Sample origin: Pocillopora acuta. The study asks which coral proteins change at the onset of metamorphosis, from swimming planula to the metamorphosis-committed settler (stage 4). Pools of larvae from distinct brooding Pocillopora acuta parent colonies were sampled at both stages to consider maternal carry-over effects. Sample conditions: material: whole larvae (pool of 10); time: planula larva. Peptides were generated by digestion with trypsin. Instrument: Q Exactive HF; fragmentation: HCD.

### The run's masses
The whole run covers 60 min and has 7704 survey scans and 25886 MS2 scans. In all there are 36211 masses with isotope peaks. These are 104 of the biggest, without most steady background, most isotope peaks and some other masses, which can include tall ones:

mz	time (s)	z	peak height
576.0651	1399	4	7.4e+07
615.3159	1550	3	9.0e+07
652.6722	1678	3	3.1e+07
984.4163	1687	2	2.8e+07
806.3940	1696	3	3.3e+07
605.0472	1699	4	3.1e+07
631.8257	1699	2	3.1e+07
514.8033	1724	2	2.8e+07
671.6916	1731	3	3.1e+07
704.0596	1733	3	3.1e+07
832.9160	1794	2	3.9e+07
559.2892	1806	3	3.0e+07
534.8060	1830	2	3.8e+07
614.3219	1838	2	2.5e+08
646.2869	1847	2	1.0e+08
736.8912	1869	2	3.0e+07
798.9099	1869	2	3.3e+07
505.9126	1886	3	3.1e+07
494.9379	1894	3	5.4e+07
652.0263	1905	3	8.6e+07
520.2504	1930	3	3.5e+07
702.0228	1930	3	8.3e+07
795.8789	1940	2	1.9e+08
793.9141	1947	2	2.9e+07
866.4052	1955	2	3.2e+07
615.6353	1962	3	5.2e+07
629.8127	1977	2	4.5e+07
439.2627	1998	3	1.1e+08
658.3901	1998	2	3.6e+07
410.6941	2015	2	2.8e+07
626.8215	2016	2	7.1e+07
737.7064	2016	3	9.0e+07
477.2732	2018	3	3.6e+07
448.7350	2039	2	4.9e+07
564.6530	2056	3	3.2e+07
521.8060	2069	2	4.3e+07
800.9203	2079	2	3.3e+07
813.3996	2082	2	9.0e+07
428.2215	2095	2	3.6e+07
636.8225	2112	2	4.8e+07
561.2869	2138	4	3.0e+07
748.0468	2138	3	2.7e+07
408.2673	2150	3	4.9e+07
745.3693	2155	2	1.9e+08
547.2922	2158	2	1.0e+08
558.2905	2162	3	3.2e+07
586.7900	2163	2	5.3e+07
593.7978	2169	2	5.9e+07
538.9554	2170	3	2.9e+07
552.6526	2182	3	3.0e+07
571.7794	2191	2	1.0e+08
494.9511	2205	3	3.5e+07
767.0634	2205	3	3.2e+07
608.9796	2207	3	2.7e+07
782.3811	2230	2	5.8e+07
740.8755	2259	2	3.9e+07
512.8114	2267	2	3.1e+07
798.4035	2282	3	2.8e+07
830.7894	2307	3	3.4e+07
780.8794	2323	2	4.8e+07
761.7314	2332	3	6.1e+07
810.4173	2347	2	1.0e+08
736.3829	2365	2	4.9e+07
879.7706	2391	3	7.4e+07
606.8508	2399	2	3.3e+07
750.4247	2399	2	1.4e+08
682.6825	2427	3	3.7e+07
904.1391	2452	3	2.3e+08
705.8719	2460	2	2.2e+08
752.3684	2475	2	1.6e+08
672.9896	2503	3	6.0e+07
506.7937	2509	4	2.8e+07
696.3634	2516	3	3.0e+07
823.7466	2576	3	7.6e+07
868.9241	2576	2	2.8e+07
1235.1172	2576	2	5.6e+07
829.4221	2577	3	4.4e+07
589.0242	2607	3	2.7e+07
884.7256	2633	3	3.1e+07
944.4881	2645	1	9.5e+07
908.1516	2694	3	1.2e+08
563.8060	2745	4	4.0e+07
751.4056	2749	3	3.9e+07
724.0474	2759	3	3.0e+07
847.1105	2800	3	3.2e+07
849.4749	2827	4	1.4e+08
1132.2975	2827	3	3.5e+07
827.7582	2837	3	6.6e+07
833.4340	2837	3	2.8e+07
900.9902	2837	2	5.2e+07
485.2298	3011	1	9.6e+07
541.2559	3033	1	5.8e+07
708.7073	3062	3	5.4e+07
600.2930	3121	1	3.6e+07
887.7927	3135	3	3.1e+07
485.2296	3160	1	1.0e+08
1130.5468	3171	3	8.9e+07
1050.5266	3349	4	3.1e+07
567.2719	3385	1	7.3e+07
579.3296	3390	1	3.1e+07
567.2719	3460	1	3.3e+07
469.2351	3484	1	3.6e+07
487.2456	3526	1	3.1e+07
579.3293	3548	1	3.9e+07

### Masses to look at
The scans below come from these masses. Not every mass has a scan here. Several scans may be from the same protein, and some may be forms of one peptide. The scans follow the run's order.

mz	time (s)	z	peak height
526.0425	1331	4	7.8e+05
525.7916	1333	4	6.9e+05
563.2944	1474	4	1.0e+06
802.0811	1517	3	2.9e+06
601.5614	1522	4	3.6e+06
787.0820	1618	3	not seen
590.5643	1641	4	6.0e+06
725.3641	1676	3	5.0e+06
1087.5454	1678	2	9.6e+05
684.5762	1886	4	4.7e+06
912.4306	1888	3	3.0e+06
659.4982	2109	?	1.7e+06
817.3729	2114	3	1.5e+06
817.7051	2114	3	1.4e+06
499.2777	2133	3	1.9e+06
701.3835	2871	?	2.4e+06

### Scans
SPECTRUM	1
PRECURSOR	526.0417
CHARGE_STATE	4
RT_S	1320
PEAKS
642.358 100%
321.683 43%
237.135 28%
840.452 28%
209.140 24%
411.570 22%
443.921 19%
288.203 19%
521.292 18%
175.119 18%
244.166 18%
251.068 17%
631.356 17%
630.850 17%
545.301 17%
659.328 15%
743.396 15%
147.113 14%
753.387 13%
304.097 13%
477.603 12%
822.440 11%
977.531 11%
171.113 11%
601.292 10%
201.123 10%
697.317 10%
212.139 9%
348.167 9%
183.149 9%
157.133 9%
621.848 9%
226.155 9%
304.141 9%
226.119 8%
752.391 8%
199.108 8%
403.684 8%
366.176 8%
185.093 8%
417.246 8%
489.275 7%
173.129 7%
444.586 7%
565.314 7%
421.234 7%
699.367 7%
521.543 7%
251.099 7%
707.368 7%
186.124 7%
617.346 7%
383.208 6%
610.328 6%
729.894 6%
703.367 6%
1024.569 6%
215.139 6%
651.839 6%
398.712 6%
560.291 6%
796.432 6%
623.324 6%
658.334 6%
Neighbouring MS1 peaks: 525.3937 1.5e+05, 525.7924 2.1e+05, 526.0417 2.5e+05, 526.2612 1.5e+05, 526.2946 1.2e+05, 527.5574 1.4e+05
What each peak is: y1 175.12, y2 288.20, y3 417.25, y4 545.30, y5 642.36, y5^2 321.68, y6 743.40, y7 840.45, b2 237.14, b3 366.18, b6 697.32, b10^3 383.21, b11^2 630.85, b13^2 729.89, y7-18 822.44, b3-18 348.17, b11-18^2 621.85, a2 209.14, p-18^4 521.29, p-17^4 521.54, internal PT-28 171.11, internal PT 199.11, internal PQ 226.12, internal KP 226.16, b11^2 13C 631.36
Rank 1: HVETTEKKPPLPTPQELR with an M+1 precursor
Conf.: almost certain
From: Thypedin (PMEA_00033909, A0AAU9XYD0, Pocillopora meandrina)

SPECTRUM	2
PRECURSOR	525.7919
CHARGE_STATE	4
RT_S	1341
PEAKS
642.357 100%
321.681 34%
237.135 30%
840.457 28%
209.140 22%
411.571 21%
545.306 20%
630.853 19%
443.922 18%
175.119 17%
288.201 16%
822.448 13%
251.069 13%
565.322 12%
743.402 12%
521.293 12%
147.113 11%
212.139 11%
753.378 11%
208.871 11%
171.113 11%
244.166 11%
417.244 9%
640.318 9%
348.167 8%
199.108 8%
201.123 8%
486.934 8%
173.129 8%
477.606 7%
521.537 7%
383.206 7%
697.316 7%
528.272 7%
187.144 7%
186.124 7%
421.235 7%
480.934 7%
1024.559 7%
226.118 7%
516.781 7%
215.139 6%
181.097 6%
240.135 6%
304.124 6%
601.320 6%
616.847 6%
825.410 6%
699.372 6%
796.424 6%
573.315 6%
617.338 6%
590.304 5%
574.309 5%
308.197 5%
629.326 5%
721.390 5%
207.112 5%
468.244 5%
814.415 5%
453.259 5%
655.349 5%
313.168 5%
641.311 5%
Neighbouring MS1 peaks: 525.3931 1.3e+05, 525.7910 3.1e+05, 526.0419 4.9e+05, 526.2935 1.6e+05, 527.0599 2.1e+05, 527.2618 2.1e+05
What each peak is: y1 175.12, y2 288.20, y3 417.24, y4 545.31, y5 642.36, y5^2 321.68, y6 743.40, y7 840.46, b2 237.14, b6 697.32, b7 825.41, b10^2 574.31, b10^3 383.21, b11^2 630.85, b12^3 453.26, b13^3 486.93, y4-17 528.27, y5-17^2 313.17, y7-18 822.45, y10-18^2 565.32, b3-18 348.17, b8-18^2 468.24, b9-18^2 516.78, b13-17^2 721.39, a2 209.14, p-18^4 521.29, p-17^4 521.54, internal PT-28 171.11, internal PT-18 181.10, internal PT 199.11, internal PQ 226.12, internal PPL 308.20
Rank 1: HVETTEKKPPLPTPQELR
Conf.: almost certain
From: Thypedin (PMEA_00033909, A0AAU9XYD0, Pocillopora meandrina)

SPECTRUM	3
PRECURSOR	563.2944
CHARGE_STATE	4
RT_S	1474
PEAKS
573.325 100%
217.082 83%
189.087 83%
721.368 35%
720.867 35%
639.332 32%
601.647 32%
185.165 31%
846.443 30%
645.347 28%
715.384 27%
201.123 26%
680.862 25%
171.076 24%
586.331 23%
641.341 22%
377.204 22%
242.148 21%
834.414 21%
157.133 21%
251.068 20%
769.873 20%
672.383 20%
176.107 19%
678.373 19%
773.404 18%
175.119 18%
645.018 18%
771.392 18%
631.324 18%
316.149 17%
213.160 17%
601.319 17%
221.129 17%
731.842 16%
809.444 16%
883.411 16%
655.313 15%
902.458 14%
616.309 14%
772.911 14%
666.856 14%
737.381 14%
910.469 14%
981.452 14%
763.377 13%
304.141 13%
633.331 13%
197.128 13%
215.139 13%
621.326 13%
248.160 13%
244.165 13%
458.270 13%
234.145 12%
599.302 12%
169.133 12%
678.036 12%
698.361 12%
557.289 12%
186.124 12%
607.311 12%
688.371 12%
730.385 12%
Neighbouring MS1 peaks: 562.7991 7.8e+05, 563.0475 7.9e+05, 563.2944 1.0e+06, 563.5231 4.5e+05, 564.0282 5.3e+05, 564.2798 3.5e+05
What each peak is: y3 377.20, y5 573.33, y6 672.38, y7 809.44, y13^2 772.91, y14^2 846.44, y15^2 910.47, y15^3 607.31, y16^3 645.02, y17^3 678.04, b2 217.08, b3 316.15, b5 557.29, y4-18 458.27, a2 189.09, y16^3 13C 645.35, y17^3 13C 678.37
Rank 1: SEVLQFDHNKLQHVPVTEK with an M+2 precursor
Conf.: less likely
Not ruled out: SEVLQFDHN(+0.98)KLQHVPVTEK with an M+1 precursor - less likely; SEVLQ(+0.98)FDHNKLQHVPVTEK with an M+1 precursor - less likely; SEVLQFDHNKLQ(+0.98)HVPVTEK with an M+1 precursor - less likely
From: Thypedin (PMEA_00033909, A0AAU9XYD0, Pocillopora meandrina)

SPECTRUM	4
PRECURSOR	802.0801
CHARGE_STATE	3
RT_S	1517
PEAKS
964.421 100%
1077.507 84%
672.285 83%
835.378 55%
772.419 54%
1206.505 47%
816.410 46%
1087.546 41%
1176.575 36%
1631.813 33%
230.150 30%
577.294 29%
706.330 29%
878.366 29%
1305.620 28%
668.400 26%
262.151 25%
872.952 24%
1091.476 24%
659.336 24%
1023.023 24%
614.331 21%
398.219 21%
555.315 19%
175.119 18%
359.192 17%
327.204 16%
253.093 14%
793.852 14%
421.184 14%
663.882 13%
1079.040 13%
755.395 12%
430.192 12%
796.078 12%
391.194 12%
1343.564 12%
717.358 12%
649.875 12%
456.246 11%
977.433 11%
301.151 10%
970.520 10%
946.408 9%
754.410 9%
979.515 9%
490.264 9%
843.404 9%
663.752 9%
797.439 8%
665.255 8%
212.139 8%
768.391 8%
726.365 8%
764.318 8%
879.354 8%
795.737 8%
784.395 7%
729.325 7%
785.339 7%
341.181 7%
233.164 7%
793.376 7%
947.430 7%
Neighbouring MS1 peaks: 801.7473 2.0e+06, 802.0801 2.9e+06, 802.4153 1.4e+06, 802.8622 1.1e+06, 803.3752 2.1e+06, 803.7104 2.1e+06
What each peak is: y1 175.12, y2 262.15, y3 391.19, y4 490.26, y5 577.29, y7 835.38, y8 964.42, y9 1077.51, y10 1176.58, y11 1305.62, y12^2 717.36, y14 1631.81, y14^2 816.41, y15^2 872.95, y17^2 979.52, y18^2 1023.02, y19^2 1087.55, b2 230.15, b3 359.19, b6 659.34, b7 772.42, b9 970.52, b11^2 614.33, y8-18 946.41, y19-17^2 1079.04, b2-18 212.14, b3-18 341.18, b7-18 754.41, b7-17 755.40, p-18^3 795.74, p-17^3 796.08, internal SNV 301.15, internal NVL 327.20, internal ESNV 430.19, internal PTKE 456.25, internal PTKEV 555.32, internal PTKEVI 668.40
Rank 1: TKESNVLPTKEVIEEESVESR with an M+1 precursor
Conf.: almost certain
From: Thypedin (PMEA_00033909, A0AAU9XYD0, Pocillopora meandrina)

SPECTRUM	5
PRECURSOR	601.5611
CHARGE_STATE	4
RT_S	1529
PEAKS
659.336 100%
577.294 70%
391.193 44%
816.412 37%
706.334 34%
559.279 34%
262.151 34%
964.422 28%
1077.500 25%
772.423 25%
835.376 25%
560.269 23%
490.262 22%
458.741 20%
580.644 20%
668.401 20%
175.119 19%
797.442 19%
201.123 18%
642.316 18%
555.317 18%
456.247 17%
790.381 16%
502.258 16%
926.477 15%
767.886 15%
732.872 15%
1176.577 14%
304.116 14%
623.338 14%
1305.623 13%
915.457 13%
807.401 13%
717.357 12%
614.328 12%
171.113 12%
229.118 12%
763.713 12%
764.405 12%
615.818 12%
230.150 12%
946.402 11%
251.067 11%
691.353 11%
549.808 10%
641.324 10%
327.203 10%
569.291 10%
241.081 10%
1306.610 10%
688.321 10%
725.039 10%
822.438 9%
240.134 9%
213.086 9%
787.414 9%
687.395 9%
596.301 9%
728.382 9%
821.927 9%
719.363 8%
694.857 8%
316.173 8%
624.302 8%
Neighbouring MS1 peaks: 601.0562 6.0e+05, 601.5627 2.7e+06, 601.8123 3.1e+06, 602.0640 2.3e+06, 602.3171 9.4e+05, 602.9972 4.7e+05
What each peak is: y1 175.12, y2 262.15, y3 391.19, y4 490.26, y5 577.29, y6 706.33, y7 835.38, y8 964.42, y9 1077.50, y10 1176.58, y11 1305.62, y12^2 717.36, y13^2 767.89, y14^2 816.41, b2 230.15, b5 560.27, b6 659.34, b7 772.42, b10^2 549.81, b11^2 614.33, y5-18 559.28, y6-18 688.32, y8-18 946.40, y14-18^2 807.40, b6-18 641.32, b6-17 642.32, internal EV-28 201.12, internal EV 229.12, internal NVL 327.20, internal PTKE 456.25, internal PTKEV 555.32, internal PTKEVI 668.40
Rank 1: TKESNVLPTKEVIEEESVESR
Conf.: almost certain
From: Thypedin (PMEA_00033909, A0AAU9XYD0, Pocillopora meandrina)

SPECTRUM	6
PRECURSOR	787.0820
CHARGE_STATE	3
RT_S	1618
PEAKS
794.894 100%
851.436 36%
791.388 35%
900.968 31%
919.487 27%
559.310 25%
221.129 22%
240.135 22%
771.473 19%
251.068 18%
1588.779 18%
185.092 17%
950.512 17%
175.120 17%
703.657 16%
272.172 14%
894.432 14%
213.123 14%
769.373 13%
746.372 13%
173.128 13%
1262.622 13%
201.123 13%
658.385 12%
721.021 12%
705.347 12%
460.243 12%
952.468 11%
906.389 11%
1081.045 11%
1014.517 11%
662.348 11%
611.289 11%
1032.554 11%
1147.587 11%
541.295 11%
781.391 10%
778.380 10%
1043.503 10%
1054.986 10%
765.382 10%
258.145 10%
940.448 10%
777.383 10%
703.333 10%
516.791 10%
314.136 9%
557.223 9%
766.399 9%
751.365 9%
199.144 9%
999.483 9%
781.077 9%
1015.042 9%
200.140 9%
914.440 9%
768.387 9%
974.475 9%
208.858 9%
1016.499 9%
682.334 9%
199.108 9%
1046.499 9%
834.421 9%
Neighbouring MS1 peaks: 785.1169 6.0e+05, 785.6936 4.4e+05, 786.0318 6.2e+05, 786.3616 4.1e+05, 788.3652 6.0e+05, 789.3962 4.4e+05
What each peak is: y1 175.12, y6 662.35, y7 791.39, y8 919.49, y9 1032.55, y9^2 516.79, y10 1147.59, y11 1262.62, y13^2 746.37, y14 1588.78, y14^2 794.89, y15^2 851.44, y16^2 900.97, y17^2 950.51, b4 460.24, b5 559.31, b6 658.39, b7 771.47, y5-18^2 258.15, b2-18 185.09, b3-18 314.14, b5-18 541.30, p-18^3 781.08, internal PT 199.11, internal VV 199.14, internal PTQDD 557.22
Rank 1: TTEKVVLPTQDDIKEETIGSR
Conf.: almost certain
From: Thypedin (PMEA_00033909, A0AAU9XYD0, Pocillopora meandrina)

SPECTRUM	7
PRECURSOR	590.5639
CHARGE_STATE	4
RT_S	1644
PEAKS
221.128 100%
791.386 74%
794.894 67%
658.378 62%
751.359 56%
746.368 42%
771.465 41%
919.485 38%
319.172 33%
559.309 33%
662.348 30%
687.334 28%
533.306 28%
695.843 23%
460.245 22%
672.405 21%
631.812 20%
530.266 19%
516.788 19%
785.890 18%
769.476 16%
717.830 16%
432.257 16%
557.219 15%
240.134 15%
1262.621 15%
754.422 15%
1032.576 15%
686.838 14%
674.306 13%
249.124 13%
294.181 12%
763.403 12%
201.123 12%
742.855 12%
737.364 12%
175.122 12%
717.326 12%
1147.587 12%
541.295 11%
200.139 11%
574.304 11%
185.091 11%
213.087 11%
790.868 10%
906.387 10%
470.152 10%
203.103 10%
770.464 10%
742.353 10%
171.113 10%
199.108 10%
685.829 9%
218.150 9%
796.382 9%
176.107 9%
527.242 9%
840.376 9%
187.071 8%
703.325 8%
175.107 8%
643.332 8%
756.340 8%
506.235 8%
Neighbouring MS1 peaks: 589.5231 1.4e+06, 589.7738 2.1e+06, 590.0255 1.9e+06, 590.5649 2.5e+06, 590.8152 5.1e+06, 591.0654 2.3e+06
Same neutral mass as scan 6, at another charge and at about the same time. The peaks in common include that scan's y7, y8, y9, y9^2, y10, y11, y13^2 and y14^2.
What each peak is: y1 175.12, y3 319.17, y4 432.26, y5 533.31, y6 662.35, y7 791.39, y8 919.49, y9 1032.58, y9^2 516.79, y10 1147.59, y10^2 574.30, y11 1262.62, y11^2 631.81, y12^2 695.84, y13^2 746.37, y14^2 794.89, y14^3 530.27, b2 203.10, b4 460.25, b5 559.31, b6 658.38, b7 771.47, b17^3 643.33, y12-18^2 686.84, y12-17^2 687.33, y13-18^2 737.36, y14-18^2 785.89, b2-18 185.09, b5-18 541.30, a2 175.11, internal IG 171.11, internal PT 199.11, internal PTQDD 557.22
Rank 1: TTEKVVLPTQDDIKEETIGSR
Conf.: almost certain
From: Thypedin (PMEA_00033909, A0AAU9XYD0, Pocillopora meandrina)

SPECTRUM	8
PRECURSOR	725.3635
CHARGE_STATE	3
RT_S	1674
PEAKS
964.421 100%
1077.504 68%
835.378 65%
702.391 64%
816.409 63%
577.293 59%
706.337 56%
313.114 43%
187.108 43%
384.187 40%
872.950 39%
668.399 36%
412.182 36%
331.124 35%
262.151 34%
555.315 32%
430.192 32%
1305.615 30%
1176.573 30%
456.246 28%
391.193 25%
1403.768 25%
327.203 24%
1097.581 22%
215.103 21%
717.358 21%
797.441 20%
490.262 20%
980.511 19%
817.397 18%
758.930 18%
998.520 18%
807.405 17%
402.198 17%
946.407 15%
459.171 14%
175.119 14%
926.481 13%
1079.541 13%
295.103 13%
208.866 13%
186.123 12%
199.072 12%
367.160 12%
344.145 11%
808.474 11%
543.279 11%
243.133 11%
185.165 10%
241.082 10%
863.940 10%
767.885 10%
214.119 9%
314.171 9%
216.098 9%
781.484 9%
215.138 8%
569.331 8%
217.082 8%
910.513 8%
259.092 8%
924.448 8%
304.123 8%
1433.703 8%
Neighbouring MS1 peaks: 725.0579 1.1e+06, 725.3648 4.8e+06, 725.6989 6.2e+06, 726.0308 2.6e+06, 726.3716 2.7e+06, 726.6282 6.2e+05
Compared with scan 5, the neutral mass is about 229.15 Da lighter. The peaks in common include scan 5's y7, y8, y9, y10, y11, y12^2, y13^2 and y14^2. Moved by the same mass: scan 5's b5 to 331.12 (b3 here), b6 to 430.19 (b4 here), b7 to 543.28 (b5 here).
What each peak is: y1 175.12, y2 262.15, y3 391.19, y4 490.26, y5 577.29, y6 706.34, y7 835.38, y8 964.42, y9 1077.50, y10 1176.57, y11 1305.62, y12 1433.70, y12^2 717.36, y13^2 767.89, y14^2 816.41, y15^2 872.95, b2 217.08, b3 331.12, b4 430.19, b5 543.28, b9 998.52, b10 1097.58, y8-18 946.41, y14-18^2 807.41, y15-18^2 863.94, b2-18 199.07, b3-18 313.11, b4-18 412.18, b9-18 980.51, a4 402.20, internal NV-28 186.12, internal SV 187.11, internal NV 214.12, internal IE-28 215.14, internal EE-18 241.08, internal IE 243.13, internal EE 259.09, internal NVL 327.20, internal PTKE 456.25, internal PTKEV 555.32, internal PTKEVI 668.40
Rank 1: ESNVLPTKEVIEEESVESR
Conf.: almost certain
From: Thypedin (PMEA_00033909, A0AAU9XYD0, Pocillopora meandrina)

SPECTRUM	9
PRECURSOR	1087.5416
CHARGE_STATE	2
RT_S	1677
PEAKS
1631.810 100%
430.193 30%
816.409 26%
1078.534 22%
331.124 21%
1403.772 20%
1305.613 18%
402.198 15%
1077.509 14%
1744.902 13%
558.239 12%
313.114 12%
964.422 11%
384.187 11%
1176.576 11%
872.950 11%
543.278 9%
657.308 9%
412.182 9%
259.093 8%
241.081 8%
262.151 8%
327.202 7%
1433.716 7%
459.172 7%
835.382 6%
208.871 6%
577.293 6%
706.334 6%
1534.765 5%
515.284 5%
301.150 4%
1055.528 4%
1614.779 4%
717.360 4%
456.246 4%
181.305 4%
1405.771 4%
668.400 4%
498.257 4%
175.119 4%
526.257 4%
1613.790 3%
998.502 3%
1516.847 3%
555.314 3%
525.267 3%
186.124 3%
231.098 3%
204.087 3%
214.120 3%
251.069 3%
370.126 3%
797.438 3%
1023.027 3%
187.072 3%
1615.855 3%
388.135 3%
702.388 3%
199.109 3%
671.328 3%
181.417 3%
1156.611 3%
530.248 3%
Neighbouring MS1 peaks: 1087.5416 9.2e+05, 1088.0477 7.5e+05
The same neutral mass as scan 8, in a different charge state and at about the same time. The peaks in common include that scan's y8, y9, y10, y11, y12, y12^2, y14^2 and y15^2.
What each peak is: y1 175.12, y2 262.15, y5 577.29, y6 706.33, y7 835.38, y8 964.42, y9 1077.51, y10 1176.58, y11 1305.61, y12 1433.72, y12^2 717.36, y13 1534.77, y14 1631.81, y14^2 816.41, y15 1744.90, y15^2 872.95, y18^2 1023.03, b3 331.12, b4 430.19, b5 543.28, y9-18^2 530.25, y14-18 1613.79, y14-17 1614.78, b3-18 313.11, b4-18 412.18, b5-18 525.27, b5-17 526.26, a4 402.20, a5 515.28, p-18^2 1078.53, internal NV-28 186.12, internal PT 199.11, internal NV 214.12, internal EE-28 231.10, internal EE-18 241.08, internal EE 259.09, internal SNV 301.15, internal NVL 327.20, internal EEE-18 370.13, internal EEE 388.14, internal PTKE 456.25, internal PTKEV 555.31, internal PTKEVI 668.40
Rank 1: ESNVLPTKEVIEEESVESR
Conf.: almost certain
From: Thypedin (PMEA_00033909, A0AAU9XYD0, Pocillopora meandrina)

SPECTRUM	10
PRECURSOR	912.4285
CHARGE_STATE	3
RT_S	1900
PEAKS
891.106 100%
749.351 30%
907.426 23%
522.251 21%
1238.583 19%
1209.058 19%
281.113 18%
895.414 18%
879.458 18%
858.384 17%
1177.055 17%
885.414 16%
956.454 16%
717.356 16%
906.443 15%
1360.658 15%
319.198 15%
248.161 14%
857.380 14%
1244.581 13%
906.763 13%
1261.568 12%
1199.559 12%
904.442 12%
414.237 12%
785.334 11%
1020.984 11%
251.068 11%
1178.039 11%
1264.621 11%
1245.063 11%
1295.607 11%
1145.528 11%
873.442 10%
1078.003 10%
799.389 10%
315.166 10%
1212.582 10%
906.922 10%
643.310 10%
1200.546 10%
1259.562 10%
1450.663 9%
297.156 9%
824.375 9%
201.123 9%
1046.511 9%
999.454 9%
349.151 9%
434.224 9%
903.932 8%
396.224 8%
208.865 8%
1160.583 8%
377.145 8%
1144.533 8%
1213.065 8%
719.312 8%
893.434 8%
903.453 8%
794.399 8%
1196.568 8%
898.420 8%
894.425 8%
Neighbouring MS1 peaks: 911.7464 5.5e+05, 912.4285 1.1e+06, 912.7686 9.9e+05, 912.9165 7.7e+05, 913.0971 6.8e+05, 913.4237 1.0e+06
What each peak is: y2 248.16, y3 319.20, y4 434.22, y7 824.38, y11 1238.58, y13 1450.66, b8^2 522.25, b10^2 643.31, b12^2 749.35, b15^2 906.92, b16^2 956.45, b17^2 1020.98, b18^2 1078.00, b20^2 1209.06, b21^2 1244.58, y16-18^2 895.41, b15-17^2 898.42, b20-17^2 1200.55, p-18^3 906.44, p-17^3 906.76, internal NFD 377.15
Rank 1: LREEM(+15.99)RPDELPDVSEVENFDATK
Conf.: highly likely
From: Thypedin (PMEA_00033909, A0AAU9XYD0, Pocillopora meandrina)

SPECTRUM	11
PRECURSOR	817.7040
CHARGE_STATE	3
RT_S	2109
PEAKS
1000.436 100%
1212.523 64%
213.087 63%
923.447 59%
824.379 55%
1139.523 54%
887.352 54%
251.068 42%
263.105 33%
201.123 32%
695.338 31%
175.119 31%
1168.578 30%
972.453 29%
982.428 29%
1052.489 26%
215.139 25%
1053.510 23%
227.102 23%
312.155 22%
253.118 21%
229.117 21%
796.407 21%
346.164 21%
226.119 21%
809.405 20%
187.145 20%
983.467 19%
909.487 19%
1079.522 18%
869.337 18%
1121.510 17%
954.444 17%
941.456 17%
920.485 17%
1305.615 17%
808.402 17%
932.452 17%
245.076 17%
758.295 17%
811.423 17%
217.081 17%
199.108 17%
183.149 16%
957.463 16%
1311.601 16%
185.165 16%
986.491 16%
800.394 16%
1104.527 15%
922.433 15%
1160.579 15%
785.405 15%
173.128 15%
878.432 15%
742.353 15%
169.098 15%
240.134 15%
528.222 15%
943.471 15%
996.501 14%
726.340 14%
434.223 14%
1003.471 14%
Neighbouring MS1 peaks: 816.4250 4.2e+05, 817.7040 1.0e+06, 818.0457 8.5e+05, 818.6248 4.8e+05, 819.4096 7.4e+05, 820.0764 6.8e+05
What each peak is: y4 434.22, y6 695.34, y7 824.38, y8 923.45, y9 1052.49, y10 1139.52, b7 887.35, b8 1000.44, b10 1212.52, b11 1311.60, y10-18 1121.51, b4-18 528.22, b7-18 869.34, b8-18 982.43, internal PDV 312.16
Rank 1: EEMRPDELPDVSEVENFDATK with an M+1 precursor
Conf.: highly likely
From: Thypedin (PMEA_00033909, A0AAU9XYD0, Pocillopora meandrina)

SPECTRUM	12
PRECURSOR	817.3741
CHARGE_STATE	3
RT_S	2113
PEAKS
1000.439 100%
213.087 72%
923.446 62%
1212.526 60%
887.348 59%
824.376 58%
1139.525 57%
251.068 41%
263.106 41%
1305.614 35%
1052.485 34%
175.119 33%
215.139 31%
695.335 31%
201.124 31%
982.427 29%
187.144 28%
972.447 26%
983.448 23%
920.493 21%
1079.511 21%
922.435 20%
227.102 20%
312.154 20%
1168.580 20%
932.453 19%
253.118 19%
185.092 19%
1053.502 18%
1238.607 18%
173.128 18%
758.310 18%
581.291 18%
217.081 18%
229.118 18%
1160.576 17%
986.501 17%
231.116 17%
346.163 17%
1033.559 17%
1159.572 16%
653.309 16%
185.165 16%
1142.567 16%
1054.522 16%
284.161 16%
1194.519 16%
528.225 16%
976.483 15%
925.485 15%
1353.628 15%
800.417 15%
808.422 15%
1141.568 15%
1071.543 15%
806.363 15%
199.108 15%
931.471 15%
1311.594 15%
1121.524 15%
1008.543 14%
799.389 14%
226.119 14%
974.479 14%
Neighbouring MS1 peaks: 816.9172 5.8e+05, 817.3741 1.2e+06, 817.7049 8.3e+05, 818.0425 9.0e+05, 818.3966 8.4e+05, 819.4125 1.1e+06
What each peak is: y5 581.29, y6 695.34, y7 824.38, y8 923.45, y9 1052.49, y10 1139.53, y11 1238.61, y12 1353.63, b6 758.31, b7 887.35, b8 1000.44, b10 1212.53, b11 1311.59, y7-18 806.36, y10-18 1121.52, b4-18 528.23, b8-18 982.43, b10-18 1194.52, a8 972.45, internal PDV 312.15
Rank 1: EEMRPDELPDVSEVENFDATK
Conf.: almost certain
From: Thypedin (PMEA_00033909, A0AAU9XYD0, Pocillopora meandrina)

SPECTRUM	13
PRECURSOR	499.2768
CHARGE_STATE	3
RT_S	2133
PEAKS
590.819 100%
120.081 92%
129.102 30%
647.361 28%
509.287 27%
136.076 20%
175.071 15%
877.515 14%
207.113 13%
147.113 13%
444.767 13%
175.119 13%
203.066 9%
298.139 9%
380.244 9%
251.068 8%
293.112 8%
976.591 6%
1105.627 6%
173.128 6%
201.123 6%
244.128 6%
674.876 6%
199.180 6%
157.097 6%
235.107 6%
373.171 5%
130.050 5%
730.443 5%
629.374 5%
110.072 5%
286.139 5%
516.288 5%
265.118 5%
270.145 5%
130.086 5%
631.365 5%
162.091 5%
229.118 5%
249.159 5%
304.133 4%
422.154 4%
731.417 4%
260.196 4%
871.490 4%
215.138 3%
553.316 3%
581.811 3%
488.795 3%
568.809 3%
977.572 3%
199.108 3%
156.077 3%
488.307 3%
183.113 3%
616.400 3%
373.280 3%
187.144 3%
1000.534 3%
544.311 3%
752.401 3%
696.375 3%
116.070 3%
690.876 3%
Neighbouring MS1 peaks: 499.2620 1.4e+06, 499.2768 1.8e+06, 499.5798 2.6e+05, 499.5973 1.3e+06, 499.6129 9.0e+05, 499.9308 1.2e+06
What each peak is: y1 147.11, y2 260.20, y3 373.28, y3^2 187.14, y4 488.31, y5 616.40, y6 730.44, y7 877.52, y8 976.59, y8^2 488.80, y9 1105.63, y9^2 553.32, y11^2 631.37, y12^2 674.88, b2 235.11, y1-18 129.10, y1-17 130.09, y9-18^2 544.31, a2 207.11, internal SGV 244.13, internal GVE 286.14, internal SGVE 373.17, imm F 120.08
Rank 1: FSGVEVFNKDLLK
Conf.: almost certain
From: Thypedin (PMEA_00033909, A0AAU9XYD0, Pocillopora meandrina)

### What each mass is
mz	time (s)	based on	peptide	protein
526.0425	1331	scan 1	HVETTEKKPPLPTPQELR with an M+1 precursor	Thypedin (A0AAU9XYD0)
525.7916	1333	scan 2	HVETTEKKPPLPTPQELR	Thypedin (A0AAU9XYD0)
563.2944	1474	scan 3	SEVLQFDHNKLQHVPVTEK with an M+2 precursor (uncertain)	Thypedin (A0AAU9XYD0)
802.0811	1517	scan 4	TKESNVLPTKEVIEEESVESR with an M+1 precursor	Thypedin (A0AAU9XYD0)
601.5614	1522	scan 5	TKESNVLPTKEVIEEESVESR	Thypedin (A0AAU9XYD0)
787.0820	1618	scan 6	TTEKVVLPTQDDIKEETIGSR	Thypedin (A0AAU9XYD0)
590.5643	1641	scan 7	TTEKVVLPTQDDIKEETIGSR	Thypedin (A0AAU9XYD0)
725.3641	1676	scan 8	ESNVLPTKEVIEEESVESR	Thypedin (A0AAU9XYD0)
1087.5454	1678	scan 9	ESNVLPTKEVIEEESVESR	Thypedin (A0AAU9XYD0)
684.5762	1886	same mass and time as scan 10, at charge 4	LREEM(+15.99)RPDELPDVSEVENFDATK	Thypedin (A0AAU9XYD0)
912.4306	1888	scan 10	LREEM(+15.99)RPDELPDVSEVENFDATK	Thypedin (A0AAU9XYD0)
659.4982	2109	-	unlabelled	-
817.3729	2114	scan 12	EEMRPDELPDVSEVENFDATK	Thypedin (A0AAU9XYD0)
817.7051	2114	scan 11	EEMRPDELPDVSEVENFDATK with an M+1 precursor	Thypedin (A0AAU9XYD0)
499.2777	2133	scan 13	FSGVEVFNKDLLK	Thypedin (A0AAU9XYD0)
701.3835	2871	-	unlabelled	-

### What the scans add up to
- Scans 1, 2, 3, 4, 5, 6, 7, 8, 9, 10, 11, 12 and 13: 8 peptides of Thypedin (PMEA_00033909, A0AAU9XYD0, Pocillopora meandrina). These scans cover residues 85-136, 142-162, 205-223 and 296-316 of its 505 residues.